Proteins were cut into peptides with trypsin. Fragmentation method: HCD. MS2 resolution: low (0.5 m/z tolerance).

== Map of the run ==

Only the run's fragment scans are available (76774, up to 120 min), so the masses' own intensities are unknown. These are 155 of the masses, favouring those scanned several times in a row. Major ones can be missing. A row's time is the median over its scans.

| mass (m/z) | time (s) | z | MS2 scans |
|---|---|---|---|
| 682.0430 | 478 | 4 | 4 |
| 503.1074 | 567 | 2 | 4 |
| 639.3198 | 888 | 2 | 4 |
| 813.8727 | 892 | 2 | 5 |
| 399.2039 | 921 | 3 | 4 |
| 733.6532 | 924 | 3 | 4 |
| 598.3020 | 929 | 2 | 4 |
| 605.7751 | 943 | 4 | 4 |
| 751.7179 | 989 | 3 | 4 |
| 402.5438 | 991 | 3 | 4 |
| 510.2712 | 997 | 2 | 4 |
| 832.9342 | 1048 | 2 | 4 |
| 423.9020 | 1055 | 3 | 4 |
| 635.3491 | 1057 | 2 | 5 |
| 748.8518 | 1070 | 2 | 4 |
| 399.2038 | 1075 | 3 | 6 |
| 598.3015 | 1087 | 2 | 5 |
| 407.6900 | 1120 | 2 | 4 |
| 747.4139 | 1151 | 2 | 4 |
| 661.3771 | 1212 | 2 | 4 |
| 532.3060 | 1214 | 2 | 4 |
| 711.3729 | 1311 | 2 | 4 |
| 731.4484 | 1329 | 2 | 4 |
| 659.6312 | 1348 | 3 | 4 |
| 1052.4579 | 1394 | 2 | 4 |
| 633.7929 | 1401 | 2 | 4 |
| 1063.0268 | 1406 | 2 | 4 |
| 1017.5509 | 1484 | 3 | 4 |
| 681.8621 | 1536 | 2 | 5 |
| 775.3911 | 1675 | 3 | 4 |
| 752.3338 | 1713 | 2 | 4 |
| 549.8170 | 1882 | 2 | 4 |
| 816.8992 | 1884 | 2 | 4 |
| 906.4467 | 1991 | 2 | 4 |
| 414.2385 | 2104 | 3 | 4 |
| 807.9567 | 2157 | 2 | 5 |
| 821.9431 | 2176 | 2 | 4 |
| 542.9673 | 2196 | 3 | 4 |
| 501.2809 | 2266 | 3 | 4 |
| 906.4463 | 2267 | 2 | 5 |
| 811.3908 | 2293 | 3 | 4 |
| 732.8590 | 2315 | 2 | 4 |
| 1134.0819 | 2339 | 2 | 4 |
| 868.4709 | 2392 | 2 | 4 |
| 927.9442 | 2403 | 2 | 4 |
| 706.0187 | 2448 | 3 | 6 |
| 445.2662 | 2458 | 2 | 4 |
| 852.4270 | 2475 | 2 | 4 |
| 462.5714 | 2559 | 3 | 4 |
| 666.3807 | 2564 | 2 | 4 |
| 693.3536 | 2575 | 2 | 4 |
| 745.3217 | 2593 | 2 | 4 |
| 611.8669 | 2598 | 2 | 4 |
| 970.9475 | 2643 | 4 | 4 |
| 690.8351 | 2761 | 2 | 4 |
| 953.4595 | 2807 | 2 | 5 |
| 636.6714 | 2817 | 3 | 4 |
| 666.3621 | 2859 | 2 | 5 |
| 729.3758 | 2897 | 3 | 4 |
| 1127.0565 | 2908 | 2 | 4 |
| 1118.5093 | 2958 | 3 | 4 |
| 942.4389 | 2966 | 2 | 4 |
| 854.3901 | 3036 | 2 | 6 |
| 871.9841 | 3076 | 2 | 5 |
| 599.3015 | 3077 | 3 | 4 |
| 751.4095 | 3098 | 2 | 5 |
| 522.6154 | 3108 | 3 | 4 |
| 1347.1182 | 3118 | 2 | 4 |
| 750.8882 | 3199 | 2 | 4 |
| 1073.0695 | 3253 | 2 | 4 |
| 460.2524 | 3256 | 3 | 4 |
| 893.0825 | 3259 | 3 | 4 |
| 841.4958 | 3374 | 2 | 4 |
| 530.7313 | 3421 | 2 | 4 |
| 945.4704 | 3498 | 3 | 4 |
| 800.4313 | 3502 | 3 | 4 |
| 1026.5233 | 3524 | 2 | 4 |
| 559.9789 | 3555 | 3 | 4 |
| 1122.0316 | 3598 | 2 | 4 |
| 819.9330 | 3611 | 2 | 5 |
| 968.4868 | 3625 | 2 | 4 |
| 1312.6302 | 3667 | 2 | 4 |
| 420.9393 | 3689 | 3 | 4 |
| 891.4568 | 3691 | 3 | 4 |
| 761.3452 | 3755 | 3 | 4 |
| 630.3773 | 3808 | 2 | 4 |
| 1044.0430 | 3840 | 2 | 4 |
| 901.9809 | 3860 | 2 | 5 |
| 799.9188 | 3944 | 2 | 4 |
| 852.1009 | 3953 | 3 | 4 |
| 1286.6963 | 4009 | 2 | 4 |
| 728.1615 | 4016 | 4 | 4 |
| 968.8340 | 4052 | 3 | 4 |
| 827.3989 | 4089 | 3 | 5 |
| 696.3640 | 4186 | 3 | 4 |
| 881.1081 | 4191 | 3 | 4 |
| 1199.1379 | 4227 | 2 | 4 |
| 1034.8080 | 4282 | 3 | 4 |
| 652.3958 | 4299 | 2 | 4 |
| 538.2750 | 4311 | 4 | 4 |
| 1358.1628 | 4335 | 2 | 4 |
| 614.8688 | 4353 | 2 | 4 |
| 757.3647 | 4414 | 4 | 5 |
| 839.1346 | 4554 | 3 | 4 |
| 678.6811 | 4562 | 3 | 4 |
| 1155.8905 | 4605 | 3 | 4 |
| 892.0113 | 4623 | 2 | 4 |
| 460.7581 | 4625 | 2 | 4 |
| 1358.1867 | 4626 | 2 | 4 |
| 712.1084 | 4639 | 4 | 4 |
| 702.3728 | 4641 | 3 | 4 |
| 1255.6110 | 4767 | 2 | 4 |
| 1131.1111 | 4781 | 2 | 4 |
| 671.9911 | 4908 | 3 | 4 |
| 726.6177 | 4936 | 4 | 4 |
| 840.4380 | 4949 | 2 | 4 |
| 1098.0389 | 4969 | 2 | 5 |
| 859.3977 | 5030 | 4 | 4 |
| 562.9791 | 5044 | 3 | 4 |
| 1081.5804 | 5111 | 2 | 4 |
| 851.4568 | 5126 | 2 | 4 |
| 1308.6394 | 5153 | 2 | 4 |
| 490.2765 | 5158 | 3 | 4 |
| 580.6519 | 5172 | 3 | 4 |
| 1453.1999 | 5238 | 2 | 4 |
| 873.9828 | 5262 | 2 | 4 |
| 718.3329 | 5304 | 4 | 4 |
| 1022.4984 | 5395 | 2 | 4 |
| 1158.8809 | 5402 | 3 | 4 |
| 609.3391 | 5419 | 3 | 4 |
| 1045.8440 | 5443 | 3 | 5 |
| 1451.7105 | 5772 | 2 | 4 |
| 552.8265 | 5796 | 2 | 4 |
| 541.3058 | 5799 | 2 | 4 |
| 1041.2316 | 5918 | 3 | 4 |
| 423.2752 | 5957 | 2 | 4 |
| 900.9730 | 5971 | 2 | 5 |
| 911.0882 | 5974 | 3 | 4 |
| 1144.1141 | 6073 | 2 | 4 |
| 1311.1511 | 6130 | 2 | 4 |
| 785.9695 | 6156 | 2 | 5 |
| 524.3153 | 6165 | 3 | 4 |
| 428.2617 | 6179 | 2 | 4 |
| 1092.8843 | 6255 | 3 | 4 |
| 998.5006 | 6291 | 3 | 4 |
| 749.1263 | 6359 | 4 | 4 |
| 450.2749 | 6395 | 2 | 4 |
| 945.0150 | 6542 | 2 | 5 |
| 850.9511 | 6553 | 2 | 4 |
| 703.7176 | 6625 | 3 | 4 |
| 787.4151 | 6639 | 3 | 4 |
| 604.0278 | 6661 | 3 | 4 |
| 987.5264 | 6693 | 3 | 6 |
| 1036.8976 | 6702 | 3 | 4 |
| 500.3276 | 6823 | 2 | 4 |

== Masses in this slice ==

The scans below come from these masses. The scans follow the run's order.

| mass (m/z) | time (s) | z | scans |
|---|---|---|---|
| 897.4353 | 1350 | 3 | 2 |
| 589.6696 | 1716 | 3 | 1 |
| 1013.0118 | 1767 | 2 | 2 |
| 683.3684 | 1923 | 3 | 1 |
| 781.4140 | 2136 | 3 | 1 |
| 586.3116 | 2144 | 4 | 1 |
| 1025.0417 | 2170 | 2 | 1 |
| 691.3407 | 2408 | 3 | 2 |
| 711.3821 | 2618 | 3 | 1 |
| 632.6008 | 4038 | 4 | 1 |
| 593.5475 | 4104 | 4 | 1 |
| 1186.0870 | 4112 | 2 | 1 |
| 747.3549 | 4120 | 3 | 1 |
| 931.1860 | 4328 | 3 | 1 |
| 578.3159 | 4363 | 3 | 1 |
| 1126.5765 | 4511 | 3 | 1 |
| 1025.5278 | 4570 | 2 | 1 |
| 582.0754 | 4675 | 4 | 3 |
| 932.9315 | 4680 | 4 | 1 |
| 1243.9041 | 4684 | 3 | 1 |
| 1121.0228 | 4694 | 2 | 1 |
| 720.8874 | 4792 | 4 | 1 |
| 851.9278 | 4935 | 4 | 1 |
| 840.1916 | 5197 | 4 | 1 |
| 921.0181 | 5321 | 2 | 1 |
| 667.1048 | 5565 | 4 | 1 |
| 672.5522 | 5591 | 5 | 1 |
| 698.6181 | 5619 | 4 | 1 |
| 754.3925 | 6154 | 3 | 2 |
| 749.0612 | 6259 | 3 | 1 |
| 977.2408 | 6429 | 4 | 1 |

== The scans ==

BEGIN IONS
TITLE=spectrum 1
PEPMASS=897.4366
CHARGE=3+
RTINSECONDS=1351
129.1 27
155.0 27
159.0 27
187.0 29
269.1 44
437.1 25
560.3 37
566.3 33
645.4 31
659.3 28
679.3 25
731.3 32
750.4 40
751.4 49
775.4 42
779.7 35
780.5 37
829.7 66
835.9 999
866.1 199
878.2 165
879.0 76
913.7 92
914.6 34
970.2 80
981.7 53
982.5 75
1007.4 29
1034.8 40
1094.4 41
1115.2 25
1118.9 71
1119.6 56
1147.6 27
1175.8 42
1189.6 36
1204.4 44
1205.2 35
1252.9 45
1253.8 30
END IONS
Plausible peptides:
* GEPGGGPAELAPVGPDEKEKGAGAGGEEK | near certain, 99%
Peak identities:
775.4 → y9
645.4 → y13²⁺
751.4 → y15²⁺
878.2 → y18²⁺
913.7 → y19²⁺
970.2 → y20²⁺
1034.8 → y21²⁺
1118.9 → y23²⁺
1175.8 → y25²⁺
1204.4 → y26²⁺
1252.9 → y27²⁺
835.9 → y27³⁺
187.0 → b2
1189.6 → b14
1115.2 → b25²⁺
129.1 → y1-H2O
437.1 → b6-H2O
159.0 → a2

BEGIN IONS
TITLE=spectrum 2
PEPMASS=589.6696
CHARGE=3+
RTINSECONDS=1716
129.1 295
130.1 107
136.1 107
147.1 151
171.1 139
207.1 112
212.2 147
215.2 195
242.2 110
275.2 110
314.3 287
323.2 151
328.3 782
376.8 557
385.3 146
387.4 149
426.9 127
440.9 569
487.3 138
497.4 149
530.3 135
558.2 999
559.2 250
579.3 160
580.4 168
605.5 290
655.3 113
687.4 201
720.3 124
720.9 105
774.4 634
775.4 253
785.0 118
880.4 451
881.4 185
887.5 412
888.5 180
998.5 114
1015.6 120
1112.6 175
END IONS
Plausible peptides:
* (ac)-GQKMAPPQISAEVLKK | toss-up, 55%
Peak identities:
147.1 → y1
275.2 → y2
487.3 → y4
687.4 → y6
774.4 → y7
887.5 → y8
1015.6 → y9
1112.6 → y10
605.5 → y11²⁺
558.2 → b5
655.3 → b6
376.8 → b7²⁺
880.4 → b8
440.9 → b8²⁺
497.4 → b9²⁺
129.1 → y1-H2O
998.5 → y9-NH3
530.3 → a5
328.3 → b6²⁺ or a3
559.2 → b5 13C
775.4 → y7 13C
881.4 → b8 13C
888.5 → y8 13C

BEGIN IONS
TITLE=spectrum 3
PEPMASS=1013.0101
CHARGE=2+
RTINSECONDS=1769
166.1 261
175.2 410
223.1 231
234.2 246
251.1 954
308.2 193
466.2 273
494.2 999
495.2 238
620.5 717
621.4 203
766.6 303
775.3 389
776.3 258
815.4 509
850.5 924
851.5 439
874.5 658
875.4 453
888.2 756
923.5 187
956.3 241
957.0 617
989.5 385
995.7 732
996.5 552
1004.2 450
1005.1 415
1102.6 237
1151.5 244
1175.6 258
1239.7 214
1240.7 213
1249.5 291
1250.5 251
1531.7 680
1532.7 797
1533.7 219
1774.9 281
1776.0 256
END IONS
Plausible peptides:
* LHGGEPANFLDVGGGATKER | near certain, 99%
Peak identities:
175.2 → y1
775.3 → y8
874.5 → y9
989.5 → y10
1102.6 → y11
1249.5 → y12
1531.7 → y15
766.6 → y15²⁺
1774.9 → y18
888.2 → y18²⁺
956.3 → y19²⁺
251.1 → b2
308.2 → b3
494.2 → b5
776.3 → b8
923.5 → b9
1151.5 → b11
223.1 → a2
466.2 → a5
1004.2 → p-H2O²⁺
875.4 → y9 13C
1532.7 → y15 13C
1776.0 → y18 13C

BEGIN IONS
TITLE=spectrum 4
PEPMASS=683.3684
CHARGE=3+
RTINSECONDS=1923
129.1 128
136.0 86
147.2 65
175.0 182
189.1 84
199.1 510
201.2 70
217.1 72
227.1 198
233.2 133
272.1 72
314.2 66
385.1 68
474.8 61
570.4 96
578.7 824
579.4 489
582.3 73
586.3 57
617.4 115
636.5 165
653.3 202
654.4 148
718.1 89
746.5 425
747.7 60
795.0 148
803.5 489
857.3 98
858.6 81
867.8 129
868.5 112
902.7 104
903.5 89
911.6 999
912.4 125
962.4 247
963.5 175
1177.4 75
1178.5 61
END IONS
Plausible peptides:
* LLSENGYDPVYGARPLKR | very likely, 90%
Peak identities:
175.0 → y1
578.7 → y10²⁺
636.5 → y11²⁺
718.1 → y12²⁺
746.5 → y13²⁺
803.5 → y14²⁺
867.8 → y15²⁺
911.6 → y16²⁺
227.1 → b2
314.2 → b3
902.7 → y16-H2O²⁺
617.4 → b11-H2O²⁺
199.1 → a2
586.3 → a6
136.0 → imm. Y

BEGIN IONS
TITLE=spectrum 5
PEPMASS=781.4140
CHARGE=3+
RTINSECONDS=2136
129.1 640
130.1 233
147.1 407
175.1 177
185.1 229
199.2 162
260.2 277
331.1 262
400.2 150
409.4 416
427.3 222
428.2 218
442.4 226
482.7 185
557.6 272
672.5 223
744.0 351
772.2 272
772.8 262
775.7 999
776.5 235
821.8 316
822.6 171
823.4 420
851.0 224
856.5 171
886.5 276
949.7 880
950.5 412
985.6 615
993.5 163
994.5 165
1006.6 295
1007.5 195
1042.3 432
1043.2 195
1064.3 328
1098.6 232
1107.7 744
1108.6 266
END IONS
Plausible peptides:
* KSDNPSITRDVSGEGVQQALLK | near certain, 99%
Peak identities:
147.1 → y1
260.2 → y2
856.5 → y8
672.5 → y13²⁺
949.7 → y18²⁺
1006.6 → y19²⁺
1064.3 → y20²⁺
1107.7 → y21²⁺
331.1 → b3
744.0 → b14²⁺
772.2 → b15²⁺
821.8 → b16²⁺
1042.3 → b20²⁺
129.1 → y1-H2O
199.2 → b2-NH3
427.3 → y4-NH3 or b4-H2O
985.6 → y9 or b19²⁺
1098.6 → b21²⁺ or y21-H2O²⁺
775.7 → p-H2O³⁺

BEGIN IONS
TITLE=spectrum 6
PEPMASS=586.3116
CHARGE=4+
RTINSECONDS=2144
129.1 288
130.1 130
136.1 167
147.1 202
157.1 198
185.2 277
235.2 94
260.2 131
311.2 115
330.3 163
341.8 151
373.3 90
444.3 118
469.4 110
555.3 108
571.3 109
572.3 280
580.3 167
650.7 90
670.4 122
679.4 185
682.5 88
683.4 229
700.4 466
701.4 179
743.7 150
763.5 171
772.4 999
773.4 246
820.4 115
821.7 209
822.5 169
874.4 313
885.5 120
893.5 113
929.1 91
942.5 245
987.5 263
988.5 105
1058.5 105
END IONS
The same neutral mass as scan 5, in a different charge state and at about the same time. The peaks in common include that scan's b14²⁺, b15²⁺, y1 and y2.
Plausible peptides:
* KSDNPSITRDVSGEGVQQALLK | very likely, 90%
Peak identities:
147.1 → y1
260.2 → y2
373.3 → y3
444.3 → y4
572.3 → y5
700.4 → y6
650.7 → b12²⁺
679.4 → b13²⁺
743.7 → b14²⁺
772.4 → b15²⁺
129.1 → y1-H2O
555.3 → y5-NH3
682.5 → y6-H2O
683.4 → y6-NH3
670.4 → b13-H2O²⁺
763.5 → b15-H2O²⁺
701.4 → y6 13C

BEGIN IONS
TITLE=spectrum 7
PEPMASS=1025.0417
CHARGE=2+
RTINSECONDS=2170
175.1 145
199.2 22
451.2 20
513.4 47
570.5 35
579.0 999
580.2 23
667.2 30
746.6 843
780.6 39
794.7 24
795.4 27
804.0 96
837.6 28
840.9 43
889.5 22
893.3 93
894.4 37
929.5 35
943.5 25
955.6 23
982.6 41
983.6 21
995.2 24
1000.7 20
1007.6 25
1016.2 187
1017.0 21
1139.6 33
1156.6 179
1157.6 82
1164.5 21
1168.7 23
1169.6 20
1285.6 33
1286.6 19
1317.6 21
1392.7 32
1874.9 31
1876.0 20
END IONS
Relative to scan 4, the neutral mass is about 0.99 Da heavier. Recurring here: that scan's y1, y10²⁺, y13²⁺ and y14²⁺.
Plausible peptides:
* LLSEN(deam)GYDPVYGARPLKR | very likely, 90%
Peak identities:
175.1 → y1
513.4 → y4
1156.6 → y10
579.0 → y10²⁺
746.6 → y13²⁺
804.0 → y14²⁺
893.3 → b8
1874.9 → b17
943.5 → y8-NH3
1139.6 → y10-NH3
199.2 → a2
1016.2 → p-H2O²⁺
894.4 → b8 13C
1157.6 → y10 13C
1876.0 → b17 13C

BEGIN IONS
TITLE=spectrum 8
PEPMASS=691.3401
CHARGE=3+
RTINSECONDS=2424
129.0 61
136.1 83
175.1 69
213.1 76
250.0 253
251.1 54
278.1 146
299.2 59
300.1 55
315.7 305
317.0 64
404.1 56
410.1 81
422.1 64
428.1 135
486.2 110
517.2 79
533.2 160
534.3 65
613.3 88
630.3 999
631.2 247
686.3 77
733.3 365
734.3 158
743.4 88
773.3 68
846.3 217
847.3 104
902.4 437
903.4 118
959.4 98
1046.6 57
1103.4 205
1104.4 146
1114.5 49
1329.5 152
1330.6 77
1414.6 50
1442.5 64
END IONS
Plausible peptides:
* RDVN(deam)TVSEPDSQIPPGFRG | very likely, 95%
Peak identities:
533.2 → y5
630.3 → y6
315.7 → y6²⁺
743.4 → y7
486.2 → b4
686.3 → b6
773.3 → b7
902.4 → b8
1114.5 → b10
1329.5 → b12
1442.5 → b13
613.3 → y6-NH3
129.0 → a1
1414.6 → a13
534.3 → y5 13C
631.2 → y6 13C
903.4 → b8 13C
1330.6 → b12 13C

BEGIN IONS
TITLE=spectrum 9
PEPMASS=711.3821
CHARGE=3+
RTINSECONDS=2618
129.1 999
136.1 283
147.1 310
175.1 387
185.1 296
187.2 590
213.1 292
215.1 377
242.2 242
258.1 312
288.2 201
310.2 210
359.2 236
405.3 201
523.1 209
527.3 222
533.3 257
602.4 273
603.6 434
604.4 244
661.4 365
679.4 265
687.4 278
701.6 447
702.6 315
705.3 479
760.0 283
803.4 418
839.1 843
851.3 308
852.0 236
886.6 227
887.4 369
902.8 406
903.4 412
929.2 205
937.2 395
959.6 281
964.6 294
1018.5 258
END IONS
Plausible peptides:
* ITIKASSGLNEDEIQKMVR | near certain, 99%
Peak identities:
175.1 → y1
405.3 → y3
533.3 → y4
661.4 → y5
903.4 → y7
1018.5 → y8
760.0 → y13²⁺
803.4 → y14²⁺
839.1 → y15²⁺
902.8 → y16²⁺
602.4 → y16³⁺
959.6 → y17²⁺
215.1 → b2
527.3 → b5
310.2 → b3-H2O
187.2 → a2
705.3 → p-H2O³⁺

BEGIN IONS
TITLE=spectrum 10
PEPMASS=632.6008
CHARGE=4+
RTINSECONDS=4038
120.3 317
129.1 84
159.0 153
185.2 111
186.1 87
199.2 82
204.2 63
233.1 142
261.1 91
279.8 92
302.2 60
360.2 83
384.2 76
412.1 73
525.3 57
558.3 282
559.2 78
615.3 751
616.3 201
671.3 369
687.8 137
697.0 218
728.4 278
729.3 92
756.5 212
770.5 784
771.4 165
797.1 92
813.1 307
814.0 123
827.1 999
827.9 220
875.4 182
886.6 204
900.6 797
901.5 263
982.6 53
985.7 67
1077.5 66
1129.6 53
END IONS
Plausible peptides:
* SRAGLADPNRPIGSFLFLGPTGVGK | very likely, 90%
Peak identities:
204.2 → y2
360.2 → y4
558.3 → y6
279.8 → y6²⁺
615.3 → y7
728.4 → y8
875.4 → y9
671.3 → b7
770.5 → b15²⁺
827.1 → b16²⁺
900.6 → b17²⁺
985.7 → b19²⁺
129.1 → y1-H2O
687.8 → b14-H2O²⁺ or y14-H2O²⁺
697.0 → b14²⁺ or y14²⁺
120.3 → imm. F
559.2 → y6 13C
616.3 → y7 13C
729.3 → y8 13C

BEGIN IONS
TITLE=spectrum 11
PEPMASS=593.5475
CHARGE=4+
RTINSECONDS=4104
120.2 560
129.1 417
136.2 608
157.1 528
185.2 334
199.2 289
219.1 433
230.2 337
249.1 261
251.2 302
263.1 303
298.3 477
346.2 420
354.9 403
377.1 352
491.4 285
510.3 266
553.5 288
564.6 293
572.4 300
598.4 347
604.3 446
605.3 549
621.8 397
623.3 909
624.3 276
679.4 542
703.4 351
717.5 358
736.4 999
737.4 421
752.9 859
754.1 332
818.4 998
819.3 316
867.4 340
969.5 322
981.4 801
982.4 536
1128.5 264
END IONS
Plausible peptides:
* ALSHTLLMFDNFYDVEEKAK | near certain, 99%
Peak identities:
346.2 → y3
604.3 → y5
703.4 → y6
818.4 → y7
981.4 → y8
491.4 → y8²⁺
1128.5 → y9
621.8 → y10²⁺
679.4 → y11²⁺
752.9 → y12²⁺
185.2 → b2
510.3 → b5
623.3 → b6
736.4 → b7
867.4 → b8
129.1 → y1-H2O
605.3 → b6-H2O
157.1 → a2
120.2 → imm. F
136.2 → imm. Y
624.3 → b6 13C
737.4 → b7 13C
819.3 → y7 13C
982.4 → y8 13C

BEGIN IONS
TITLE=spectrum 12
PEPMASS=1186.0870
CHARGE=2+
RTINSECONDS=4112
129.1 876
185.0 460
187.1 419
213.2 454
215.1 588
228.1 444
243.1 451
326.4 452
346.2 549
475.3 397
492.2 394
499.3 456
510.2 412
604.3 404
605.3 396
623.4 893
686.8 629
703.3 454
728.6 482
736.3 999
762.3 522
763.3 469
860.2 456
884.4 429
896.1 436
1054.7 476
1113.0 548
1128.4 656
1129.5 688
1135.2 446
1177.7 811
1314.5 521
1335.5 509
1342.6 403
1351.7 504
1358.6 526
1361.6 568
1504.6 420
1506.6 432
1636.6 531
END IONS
The same neutral mass as scan 11, at another charge and at about the same time. Shared peaks include scan 11's b2, b5, b6, b7, y3, y5, y6 and y9.
Plausible peptides:
* ALSHTLLMFDNFYDVEEKAK | near certain, 99%
Peak identities:
346.2 → y3
475.3 → y4
604.3 → y5
703.3 → y6
1128.4 → y9
1504.6 → y12
185.0 → b2
510.2 → b5
623.4 → b6
736.3 → b7
1129.5 → b10
884.4 → b15²⁺
1113.0 → b19²⁺
492.2 → b5-H2O

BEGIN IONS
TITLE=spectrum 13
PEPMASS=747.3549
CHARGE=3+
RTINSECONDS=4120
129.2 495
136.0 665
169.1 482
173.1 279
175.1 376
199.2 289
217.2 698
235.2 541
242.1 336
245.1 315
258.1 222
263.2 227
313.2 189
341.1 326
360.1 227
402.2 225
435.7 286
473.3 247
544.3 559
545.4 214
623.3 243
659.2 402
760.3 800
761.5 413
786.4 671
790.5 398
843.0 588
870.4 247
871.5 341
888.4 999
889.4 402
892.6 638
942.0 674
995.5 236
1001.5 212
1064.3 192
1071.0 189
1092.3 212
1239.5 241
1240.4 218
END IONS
Plausible peptides:
* SGLNAENYENFIQTDAAINR | near certain, 99%
Peak identities:
175.1 → y1
402.2 → y3
473.3 → y4
544.3 → y5
659.2 → y6
760.3 → y7
888.4 → y8
1001.5 → y9
258.1 → b3
1092.3 → b10
1239.5 → b11
870.4 → y8-H2O
623.3 → y11-NH3²⁺ or y11-H2O²⁺
136.0 → imm. Y
545.4 → y5 13C
761.5 → y7 13C
889.4 → y8 13C
1240.4 → b11 13C

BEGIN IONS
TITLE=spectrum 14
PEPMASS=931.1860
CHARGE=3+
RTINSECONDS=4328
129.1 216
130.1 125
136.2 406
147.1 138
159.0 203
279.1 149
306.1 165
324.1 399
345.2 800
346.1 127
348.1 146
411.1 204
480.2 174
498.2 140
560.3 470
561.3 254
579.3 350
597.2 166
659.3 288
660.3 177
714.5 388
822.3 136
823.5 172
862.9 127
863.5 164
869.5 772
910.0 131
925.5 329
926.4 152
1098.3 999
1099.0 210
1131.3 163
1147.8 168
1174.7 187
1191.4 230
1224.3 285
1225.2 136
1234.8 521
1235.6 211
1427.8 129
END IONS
Plausible peptides:
* SVHSSVPLLNSKDPIDRIIEFVPTK | very likely, 90%
Peak identities:
147.1 → y1
345.2 → y3
1427.8 → y12
714.5 → y12²⁺
1098.3 → y19²⁺
1147.8 → y20²⁺
1191.4 → y21²⁺
1234.8 → y22²⁺
823.5 → y22³⁺
869.5 → y23³⁺
324.1 → b3
411.1 → b4
498.2 → b5
597.2 → b6
348.1 → b7²⁺
1174.7 → b21²⁺
1224.3 → b22²⁺
129.1 → y1-H2O
306.1 → b3-H2O
480.2 → b5-H2O
579.3 → b6-H2O
159.0 → a2
925.5 → p-H2O³⁺

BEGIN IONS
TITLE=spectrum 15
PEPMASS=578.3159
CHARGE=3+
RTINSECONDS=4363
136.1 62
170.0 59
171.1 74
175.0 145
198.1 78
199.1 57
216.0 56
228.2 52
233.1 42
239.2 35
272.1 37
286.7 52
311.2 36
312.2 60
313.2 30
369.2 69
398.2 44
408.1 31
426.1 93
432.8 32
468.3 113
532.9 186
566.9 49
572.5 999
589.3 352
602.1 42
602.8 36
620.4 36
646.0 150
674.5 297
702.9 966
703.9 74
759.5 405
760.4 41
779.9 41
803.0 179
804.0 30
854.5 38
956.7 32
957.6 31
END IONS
Plausible peptides:
* QSLGGLIEAYEAVARR | near certain, 99%
Peak identities:
175.0 → y1
286.7 → y5²⁺
432.8 → y7²⁺
468.3 → y8²⁺
532.9 → y9²⁺
589.3 → y10²⁺
646.0 → y11²⁺
674.5 → y12²⁺
702.9 → y13²⁺
759.5 → y14²⁺
803.0 → y15²⁺
216.0 → b2
779.9 → b15²⁺
198.1 → b2-H2O
311.2 → b3-H2O
312.2 → b3-NH3
369.2 → b4-NH3
426.1 → b5-NH3 or b9-H2O²⁺
136.1 → imm. Y

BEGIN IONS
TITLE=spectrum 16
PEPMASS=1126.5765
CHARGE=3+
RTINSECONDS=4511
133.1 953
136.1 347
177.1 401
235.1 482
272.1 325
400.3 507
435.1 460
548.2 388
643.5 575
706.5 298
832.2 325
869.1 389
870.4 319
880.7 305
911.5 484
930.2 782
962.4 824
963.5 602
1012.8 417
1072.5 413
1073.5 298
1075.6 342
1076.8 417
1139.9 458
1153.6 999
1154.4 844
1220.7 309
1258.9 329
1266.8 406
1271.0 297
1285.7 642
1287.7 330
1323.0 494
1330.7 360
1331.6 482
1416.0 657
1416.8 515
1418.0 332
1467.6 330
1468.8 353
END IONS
Plausible peptides:
* AYAEIWLDQEKVATTDEEPILGQTYLPRK | very likely, 90%
Peak identities:
400.3 → y3
1075.6 → y9
1285.7 → y11
643.5 → y11²⁺
880.7 → y15²⁺
1323.0 → y23²⁺
1416.0 → y24²⁺
235.1 → b2
435.1 → b4
548.2 → b5
1072.5 → b9-H2O
706.5 → a6
962.4 → b8 or y8
136.1 → imm. Y
1073.5 → b9-H2O 13C

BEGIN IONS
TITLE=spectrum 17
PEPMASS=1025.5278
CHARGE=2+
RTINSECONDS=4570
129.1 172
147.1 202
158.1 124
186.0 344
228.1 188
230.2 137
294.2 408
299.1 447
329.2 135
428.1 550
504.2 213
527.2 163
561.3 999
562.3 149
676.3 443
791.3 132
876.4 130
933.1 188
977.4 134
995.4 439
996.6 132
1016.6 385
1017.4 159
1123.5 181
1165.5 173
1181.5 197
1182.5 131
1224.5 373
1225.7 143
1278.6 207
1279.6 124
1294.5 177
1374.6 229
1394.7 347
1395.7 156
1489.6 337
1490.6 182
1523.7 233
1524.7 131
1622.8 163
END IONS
Plausible peptides:
* NALEVEGLTKGFDN(deam)GPLFK | near certain, 99%
Peak identities:
147.1 → y1
294.2 → y2
504.2 → y4
561.3 → y5
676.3 → y6
791.3 → y7
995.4 → y9
1123.5 → y10
1224.5 → y11
1394.7 → y13
1523.7 → y14
1622.8 → y15
876.4 → y16²⁺
933.1 → y17²⁺
186.0 → b2
299.1 → b3
428.1 → b4
527.2 → b5
1374.6 → b13
1489.6 → b14
977.4 → y9-H2O
158.1 → a2
1016.6 → p-H2O²⁺
996.6 → y9 13C
1225.7 → y11 13C
1395.7 → y13 13C
1490.6 → b14 13C
1524.7 → y14 13C

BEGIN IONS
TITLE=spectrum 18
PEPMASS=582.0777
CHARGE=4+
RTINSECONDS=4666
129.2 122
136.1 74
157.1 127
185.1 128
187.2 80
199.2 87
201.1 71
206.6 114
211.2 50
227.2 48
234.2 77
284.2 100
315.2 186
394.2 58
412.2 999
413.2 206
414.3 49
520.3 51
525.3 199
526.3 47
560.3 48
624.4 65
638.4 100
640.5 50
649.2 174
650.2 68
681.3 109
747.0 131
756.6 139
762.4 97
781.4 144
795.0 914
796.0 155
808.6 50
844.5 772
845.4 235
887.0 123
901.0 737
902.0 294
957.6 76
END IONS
Plausible peptides:
* YRAEELAEERILDVLIPPAK | near certain, 99%
Peak identities:
315.2 → y3
412.2 → y4
206.6 → y4²⁺
525.3 → y5
638.4 → y6
747.0 → y13²⁺
520.3 → b4
649.2 → b5
762.4 → b6
624.4 → b10²⁺
681.3 → b11²⁺
795.0 → b13²⁺
844.5 → b14²⁺
901.0 → b15²⁺
957.6 → b16²⁺
201.1 → y2-NH3
394.2 → y4-H2O
413.2 → y4 13C
526.3 → y5 13C
650.2 → b5 13C

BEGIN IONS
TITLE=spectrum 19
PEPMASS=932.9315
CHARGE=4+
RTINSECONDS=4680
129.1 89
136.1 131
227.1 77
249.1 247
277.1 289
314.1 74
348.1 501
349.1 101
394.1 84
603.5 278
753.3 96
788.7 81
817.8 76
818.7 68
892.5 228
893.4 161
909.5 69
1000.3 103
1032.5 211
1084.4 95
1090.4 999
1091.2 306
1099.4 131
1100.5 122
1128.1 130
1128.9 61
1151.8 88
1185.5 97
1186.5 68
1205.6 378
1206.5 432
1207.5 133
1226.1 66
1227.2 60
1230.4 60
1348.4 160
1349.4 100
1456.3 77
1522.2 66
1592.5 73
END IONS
Plausible peptides:
* IYALPEMSEEDGYKVADLEVKYGEMDGYSAEAR | very likely, 90%
Peak identities:
753.3 → y7
1185.5 → y11
1348.4 → y12
909.5 → y16²⁺
1226.1 → y22²⁺
817.8 → y22³⁺
1456.3 → y26²⁺
1522.2 → y27²⁺
1090.4 → y29³⁺
1128.1 → y30³⁺
1151.8 → y31³⁺
1205.6 → y32³⁺
277.1 → b2
348.1 → b3
249.1 → a2
1084.4 → y29-H2O³⁺ or y29-NH3³⁺
136.1 → imm. Y
1186.5 → y11 13C
1349.4 → y12 13C

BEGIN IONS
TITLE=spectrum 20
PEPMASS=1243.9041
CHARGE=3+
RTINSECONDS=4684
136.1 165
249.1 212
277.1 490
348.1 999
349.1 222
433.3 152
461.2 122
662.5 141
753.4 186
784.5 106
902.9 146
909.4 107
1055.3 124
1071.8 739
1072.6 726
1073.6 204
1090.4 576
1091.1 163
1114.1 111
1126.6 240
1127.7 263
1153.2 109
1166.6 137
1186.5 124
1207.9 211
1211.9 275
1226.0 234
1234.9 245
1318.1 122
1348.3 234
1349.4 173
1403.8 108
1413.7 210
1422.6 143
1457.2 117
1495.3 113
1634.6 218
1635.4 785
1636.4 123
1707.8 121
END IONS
Plausible peptides:
* IYALPEMSEEDGYKVADLEVKYGEMDGYSAEAR at M+1 | very likely, 90%
Peak identities:
753.4 → y7
909.4 → y16²⁺
1226.0 → y22²⁺
1634.6 → y29²⁺
1090.4 → y29³⁺
277.1 → b2
348.1 → b3
461.2 → b4
1403.8 → y25-H2O²⁺
1707.8 → b15-H2O
249.1 → a2
433.3 → a4
1348.3 → y12 or y24²⁺
1422.6 → b25-NH3²⁺ or b25-H2O²⁺
136.1 → imm. Y

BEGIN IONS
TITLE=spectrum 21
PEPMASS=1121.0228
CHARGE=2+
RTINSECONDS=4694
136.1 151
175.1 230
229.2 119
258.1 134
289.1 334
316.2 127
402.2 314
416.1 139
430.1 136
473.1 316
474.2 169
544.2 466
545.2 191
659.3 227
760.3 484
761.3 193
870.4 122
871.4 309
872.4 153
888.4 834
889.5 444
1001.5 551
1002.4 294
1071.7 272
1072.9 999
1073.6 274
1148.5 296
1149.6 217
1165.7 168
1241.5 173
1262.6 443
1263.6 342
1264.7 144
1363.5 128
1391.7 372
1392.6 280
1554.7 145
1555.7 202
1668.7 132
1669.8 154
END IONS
Plausible peptides:
* SGLN(deam)AENYENFIQTDAAINR | toss-up, 45%
* SGLNAEN(deam)YENFIQTDAAINR | long shot, 25%
* SGLNAENYEN(deam)FIQTDAAINR | long shot, 15%
Same sequence; the site is what is uncertain.
Peak identities, assuming the first:
175.1 → y1
289.1 → y2
402.2 → y3
473.1 → y4
544.2 → y5
659.3 → y6
760.3 → y7
888.4 → y8
1001.5 → y9
1148.5 → y10
1262.6 → y11
1391.7 → y12
1554.7 → y13
1668.7 → y14
258.1 → b3
870.4 → y8-H2O
871.4 → y8-NH3
416.1 → a5
1669.8 → a15
136.1 → imm. Y
761.3 → y7 13C
872.4 → y8-NH3 13C
889.5 → y8 13C
1002.4 → y9 13C
1149.6 → y10 13C
1263.6 → y11 13C
1392.6 → y12 13C

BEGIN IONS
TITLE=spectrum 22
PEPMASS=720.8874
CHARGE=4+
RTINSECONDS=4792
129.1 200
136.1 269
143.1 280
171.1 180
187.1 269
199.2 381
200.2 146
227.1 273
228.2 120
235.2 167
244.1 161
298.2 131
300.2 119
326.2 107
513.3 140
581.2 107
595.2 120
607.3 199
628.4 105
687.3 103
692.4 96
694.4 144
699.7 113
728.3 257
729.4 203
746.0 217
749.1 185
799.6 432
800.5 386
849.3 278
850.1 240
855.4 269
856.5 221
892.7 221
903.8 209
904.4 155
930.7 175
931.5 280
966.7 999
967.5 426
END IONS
Plausible peptides:
* AVEIAEAVKATGASVVLFDHALSPAQER at M+1 | likely, 70%
Peak identities:
687.3 → y6
692.4 → y12²⁺
799.6 → y23³⁺
171.1 → b2
300.2 → b3
749.1 → b16²⁺
595.2 → b6-H2O
143.1 → a2
699.7 → b15²⁺ or y20³⁺

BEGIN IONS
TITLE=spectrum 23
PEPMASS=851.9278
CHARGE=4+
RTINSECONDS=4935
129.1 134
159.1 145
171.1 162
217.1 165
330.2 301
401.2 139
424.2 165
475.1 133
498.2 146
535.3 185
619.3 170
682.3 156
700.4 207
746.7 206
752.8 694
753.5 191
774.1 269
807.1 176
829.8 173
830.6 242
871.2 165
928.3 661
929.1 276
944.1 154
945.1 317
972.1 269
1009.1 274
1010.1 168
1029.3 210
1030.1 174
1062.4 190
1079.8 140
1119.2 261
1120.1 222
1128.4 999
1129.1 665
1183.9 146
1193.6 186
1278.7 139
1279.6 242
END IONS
Plausible peptides: unidentified

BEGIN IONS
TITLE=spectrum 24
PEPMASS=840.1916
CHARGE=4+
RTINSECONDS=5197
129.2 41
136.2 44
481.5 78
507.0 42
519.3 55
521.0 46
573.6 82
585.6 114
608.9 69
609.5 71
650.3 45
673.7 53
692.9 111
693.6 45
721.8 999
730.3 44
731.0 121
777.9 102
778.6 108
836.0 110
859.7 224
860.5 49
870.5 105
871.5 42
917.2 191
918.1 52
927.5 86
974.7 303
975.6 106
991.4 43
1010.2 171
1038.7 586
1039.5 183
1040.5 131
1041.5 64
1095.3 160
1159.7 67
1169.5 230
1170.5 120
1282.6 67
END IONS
Plausible peptides:
* GSELDRVLGLELGADDYLPKPFNDRELVAR | very likely, 90%
Peak identities:
608.9 → y10²⁺
721.8 → y12²⁺
777.9 → y13²⁺
859.7 → y14²⁺
917.2 → y15²⁺
974.7 → y16²⁺
650.3 → y16³⁺
1010.2 → y17²⁺
673.7 → y17³⁺
1038.7 → y18²⁺
692.9 → y18³⁺
1095.3 → y19²⁺
1159.7 → y20²⁺
991.4 → y26³⁺
870.5 → b8
927.5 → b9
521.0 → b10²⁺
1169.5 → b11
585.6 → b11²⁺
1282.6 → b12
836.0 → p-H2O⁴⁺
136.2 → imm. Y
871.5 → b8 13C
1170.5 → b11 13C

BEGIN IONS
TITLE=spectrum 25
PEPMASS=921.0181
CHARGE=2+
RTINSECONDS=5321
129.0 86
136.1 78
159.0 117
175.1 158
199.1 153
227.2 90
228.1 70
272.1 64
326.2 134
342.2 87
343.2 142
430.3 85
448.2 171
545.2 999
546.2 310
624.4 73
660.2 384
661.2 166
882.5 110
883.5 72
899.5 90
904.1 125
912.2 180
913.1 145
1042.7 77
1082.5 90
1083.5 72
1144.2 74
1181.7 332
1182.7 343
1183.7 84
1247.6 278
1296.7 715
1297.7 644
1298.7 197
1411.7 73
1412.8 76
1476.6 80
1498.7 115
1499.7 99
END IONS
Plausible peptides:
* WRSN(deam)DVSLPILVLTAR | very likely, 90%
Peak identities:
175.1 → y1
882.5 → y8
1082.5 → y10
1181.7 → y11
1296.7 → y12
1411.7 → y13
1498.7 → y14
343.2 → b2
430.3 → b3
545.2 → b4
660.2 → b5
326.2 → b2-NH3
1476.6 → b13-H2O
912.2 → p-H2O²⁺
546.2 → b4 13C
661.2 → b5 13C
883.5 → y8 13C
1083.5 → y10 13C
1297.7 → y12 13C
1412.8 → y13 13C
1499.7 → y14 13C

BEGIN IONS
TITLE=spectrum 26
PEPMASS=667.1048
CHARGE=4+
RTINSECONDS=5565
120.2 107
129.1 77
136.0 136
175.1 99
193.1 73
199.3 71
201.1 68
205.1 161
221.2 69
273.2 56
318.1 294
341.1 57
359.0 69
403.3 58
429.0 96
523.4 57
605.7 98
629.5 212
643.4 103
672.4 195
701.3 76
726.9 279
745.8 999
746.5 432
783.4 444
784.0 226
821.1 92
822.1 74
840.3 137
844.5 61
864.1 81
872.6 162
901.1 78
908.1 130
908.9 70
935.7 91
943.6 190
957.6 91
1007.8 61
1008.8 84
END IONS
Plausible peptides:
* FGLLGYEAATLEDVGREIGLTRER | near certain, 99%
Peak identities:
175.1 → y1
844.5 → y7
643.4 → y11²⁺
701.3 → y12²⁺
872.6 → y15²⁺
908.1 → y16²⁺
605.7 → y16³⁺
943.6 → y17²⁺
629.5 → y17³⁺
672.4 → y18³⁺
726.9 → y19³⁺
745.8 → y20³⁺
783.4 → y21³⁺
821.1 → y22³⁺
840.3 → y23³⁺
205.1 → b2
318.1 → b3
403.3 → a4
120.2 → imm. F
136.0 → imm. Y

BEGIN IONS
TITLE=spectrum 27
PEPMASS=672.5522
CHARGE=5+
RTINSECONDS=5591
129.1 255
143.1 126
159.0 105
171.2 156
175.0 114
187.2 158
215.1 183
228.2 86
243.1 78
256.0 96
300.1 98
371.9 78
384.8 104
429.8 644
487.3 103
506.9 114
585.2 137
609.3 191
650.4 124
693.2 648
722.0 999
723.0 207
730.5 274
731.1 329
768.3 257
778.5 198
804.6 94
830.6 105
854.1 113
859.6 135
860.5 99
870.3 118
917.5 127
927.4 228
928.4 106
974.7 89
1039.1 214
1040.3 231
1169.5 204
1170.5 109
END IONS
Plausible peptides:
* GSELDRVLGLELGADDYLPKPFN(deam)DRELVAR | toss-up, 40%
Peak identities:
175.0 → y1
371.9 → y6²⁺
429.8 → y7²⁺
487.3 → y8²⁺
609.3 → y10²⁺
722.0 → y12²⁺
778.5 → y13²⁺
917.5 → y15²⁺
650.4 → y16³⁺
1039.1 → y18²⁺
693.2 → y18³⁺
731.1 → y19³⁺
830.6 → y22³⁺
870.3 → b8
927.4 → b9
1169.5 → b11
585.2 → b11²⁺
256.0 → b3-H2O
928.4 → b9 13C
1170.5 → b11 13C

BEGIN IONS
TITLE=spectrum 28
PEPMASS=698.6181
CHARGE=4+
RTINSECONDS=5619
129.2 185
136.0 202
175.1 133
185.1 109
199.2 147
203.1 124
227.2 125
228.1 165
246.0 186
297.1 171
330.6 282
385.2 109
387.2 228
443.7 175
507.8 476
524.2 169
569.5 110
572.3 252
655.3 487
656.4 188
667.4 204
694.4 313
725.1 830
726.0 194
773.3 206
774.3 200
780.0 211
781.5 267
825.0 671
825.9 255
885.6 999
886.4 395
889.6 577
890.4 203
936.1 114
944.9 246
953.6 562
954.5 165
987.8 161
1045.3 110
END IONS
Plausible peptides:
* HPRPGDIIQESLDELNVSLREFAR | near certain, 99%
Peak identities:
175.1 → y1
246.0 → y2
667.4 → y11²⁺
725.1 → y12²⁺
781.5 → y13²⁺
825.0 → y14²⁺
889.6 → y15²⁺
953.6 → y16²⁺
885.6 → y23³⁺
330.6 → b6²⁺
773.3 → b7
387.2 → b7²⁺
443.7 → b8²⁺
507.8 → b9²⁺
572.3 → b10²⁺
228.1 → y2-H2O

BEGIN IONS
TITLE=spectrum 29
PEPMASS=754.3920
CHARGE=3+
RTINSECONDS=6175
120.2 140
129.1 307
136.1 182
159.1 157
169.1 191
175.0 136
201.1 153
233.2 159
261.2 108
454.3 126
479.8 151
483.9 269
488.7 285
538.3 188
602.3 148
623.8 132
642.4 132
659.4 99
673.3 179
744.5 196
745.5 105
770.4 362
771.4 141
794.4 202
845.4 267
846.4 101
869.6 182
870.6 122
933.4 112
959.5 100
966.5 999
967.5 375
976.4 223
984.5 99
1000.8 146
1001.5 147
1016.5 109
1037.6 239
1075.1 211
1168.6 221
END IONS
Plausible peptides:
* M(ox)TDSNTQLSVMAPVGAALLGLR | very likely, 85%
Peak identities:
175.0 → y1
642.4 → y6
770.4 → y8
869.6 → y9
966.5 → y10
483.9 → y10²⁺
1037.6 → y11
1168.6 → y12
454.3 → b8²⁺
976.4 → b9-H2O
771.4 → y8 13C
870.6 → y9 13C
967.5 → y10 13C

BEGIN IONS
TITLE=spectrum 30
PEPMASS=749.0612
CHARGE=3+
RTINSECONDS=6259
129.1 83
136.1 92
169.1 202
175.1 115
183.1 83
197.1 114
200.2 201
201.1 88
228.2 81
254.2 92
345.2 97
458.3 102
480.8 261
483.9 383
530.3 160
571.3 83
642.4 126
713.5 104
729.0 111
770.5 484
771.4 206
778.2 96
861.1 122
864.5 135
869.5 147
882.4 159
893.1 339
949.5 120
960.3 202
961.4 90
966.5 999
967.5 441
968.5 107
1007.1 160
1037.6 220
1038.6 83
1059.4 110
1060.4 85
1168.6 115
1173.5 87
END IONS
Relative to scan 29, this peptide measures about 15.99 Da lighter. Shared peaks include that scan's y1, y6, y8, y9, y10, y10²⁺, y11 and y12.
Plausible peptides:
* MTDSNTQLSVMAPVGAALLGLR | near certain, 99%
Peak identities:
175.1 → y1
345.2 → y3
458.3 → y4
571.3 → y5
642.4 → y6
713.5 → y7
770.5 → y8
869.5 → y9
966.5 → y10
483.9 → y10²⁺
1037.6 → y11
1168.6 → y12
1007.1 → y20²⁺
778.2 → b7
960.3 → b9-H2O
1059.4 → b10-H2O
949.5 → y19²⁺ or y10-NH3
771.4 → y8 13C
967.5 → y10 13C
1038.6 → y11 13C

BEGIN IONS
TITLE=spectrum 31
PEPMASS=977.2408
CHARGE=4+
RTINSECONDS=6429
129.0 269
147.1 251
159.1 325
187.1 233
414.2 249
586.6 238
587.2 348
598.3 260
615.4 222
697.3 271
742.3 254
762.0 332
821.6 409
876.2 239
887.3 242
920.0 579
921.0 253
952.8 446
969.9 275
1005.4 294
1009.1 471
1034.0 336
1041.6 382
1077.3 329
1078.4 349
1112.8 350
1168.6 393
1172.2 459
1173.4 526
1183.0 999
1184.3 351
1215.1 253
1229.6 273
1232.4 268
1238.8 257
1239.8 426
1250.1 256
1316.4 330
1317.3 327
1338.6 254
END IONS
Plausible peptides:
* LHYALVDEVDSILIDEARTPLIISGPAEDSSEM(ox)YK | very likely, 90%
Peak identities:
147.1 → y1
1172.2 → y10
1229.6 → y11
615.4 → y11²⁺
1316.4 → y12
1005.4 → y18²⁺
414.2 → b3
598.3 → b5
697.3 → b6
1077.3 → b19²⁺
1183.0 → b21²⁺
129.0 → y1-H2O
742.3 → y6-H2O
1317.3 → y12 13C

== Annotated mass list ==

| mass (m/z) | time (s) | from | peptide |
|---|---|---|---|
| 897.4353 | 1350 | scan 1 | GEPGGGPAELAPVGPDEKEKGAGAGGEEK |
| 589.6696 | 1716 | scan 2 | (ac)-GQKMAPPQISAEVLKK (uncertain) |
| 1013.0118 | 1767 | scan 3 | LHGGEPANFLDVGGGATKER |
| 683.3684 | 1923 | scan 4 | LLSENGYDPVYGARPLKR |
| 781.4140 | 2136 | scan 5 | KSDNPSITRDVSGEGVQQALLK |
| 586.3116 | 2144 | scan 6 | KSDNPSITRDVSGEGVQQALLK |
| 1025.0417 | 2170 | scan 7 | LLSEN(deam)GYDPVYGARPLKR |
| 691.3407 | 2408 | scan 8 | RDVN(deam)TVSEPDSQIPPGFRG |
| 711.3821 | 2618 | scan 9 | ITIKASSGLNEDEIQKMVR |
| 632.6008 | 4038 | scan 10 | SRAGLADPNRPIGSFLFLGPTGVGK |
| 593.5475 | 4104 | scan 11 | ALSHTLLMFDNFYDVEEKAK |
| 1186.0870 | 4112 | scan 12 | ALSHTLLMFDNFYDVEEKAK |
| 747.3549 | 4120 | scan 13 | SGLNAENYENFIQTDAAINR |
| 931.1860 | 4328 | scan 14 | SVHSSVPLLNSKDPIDRIIEFVPTK |
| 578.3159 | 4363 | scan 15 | QSLGGLIEAYEAVARR |
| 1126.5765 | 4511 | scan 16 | AYAEIWLDQEKVATTDEEPILGQTYLPRK |
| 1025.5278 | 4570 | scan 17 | NALEVEGLTKGFDN(deam)GPLFK |
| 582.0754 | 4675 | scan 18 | YRAEELAEERILDVLIPPAK |
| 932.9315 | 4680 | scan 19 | IYALPEMSEEDGYKVADLEVKYGEMDGYSAEAR |
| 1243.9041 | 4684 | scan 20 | IYALPEMSEEDGYKVADLEVKYGEMDGYSAEAR at M+1 |
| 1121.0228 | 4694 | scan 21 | SGLN(deam)AENYENFIQTDAAINR (site uncertain) |
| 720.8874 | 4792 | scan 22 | AVEIAEAVKATGASVVLFDHALSPAQER at M+1 (uncertain) |
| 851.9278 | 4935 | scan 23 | unlabelled |
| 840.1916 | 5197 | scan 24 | GSELDRVLGLELGADDYLPKPFNDRELVAR |
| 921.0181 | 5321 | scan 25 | WRSN(deam)DVSLPILVLTAR |
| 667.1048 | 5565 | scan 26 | FGLLGYEAATLEDVGREIGLTRER |
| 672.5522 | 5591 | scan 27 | GSELDRVLGLELGADDYLPKPFN(deam)DRELVAR (only a guess) |
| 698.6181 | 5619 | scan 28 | HPRPGDIIQESLDELNVSLREFAR |
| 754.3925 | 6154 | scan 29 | M(ox)TDSNTQLSVMAPVGAALLGLR |
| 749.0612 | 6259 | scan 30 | MTDSNTQLSVMAPVGAALLGLR |
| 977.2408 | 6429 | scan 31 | LHYALVDEVDSILIDEARTPLIISGPAEDSSEM(ox)YK |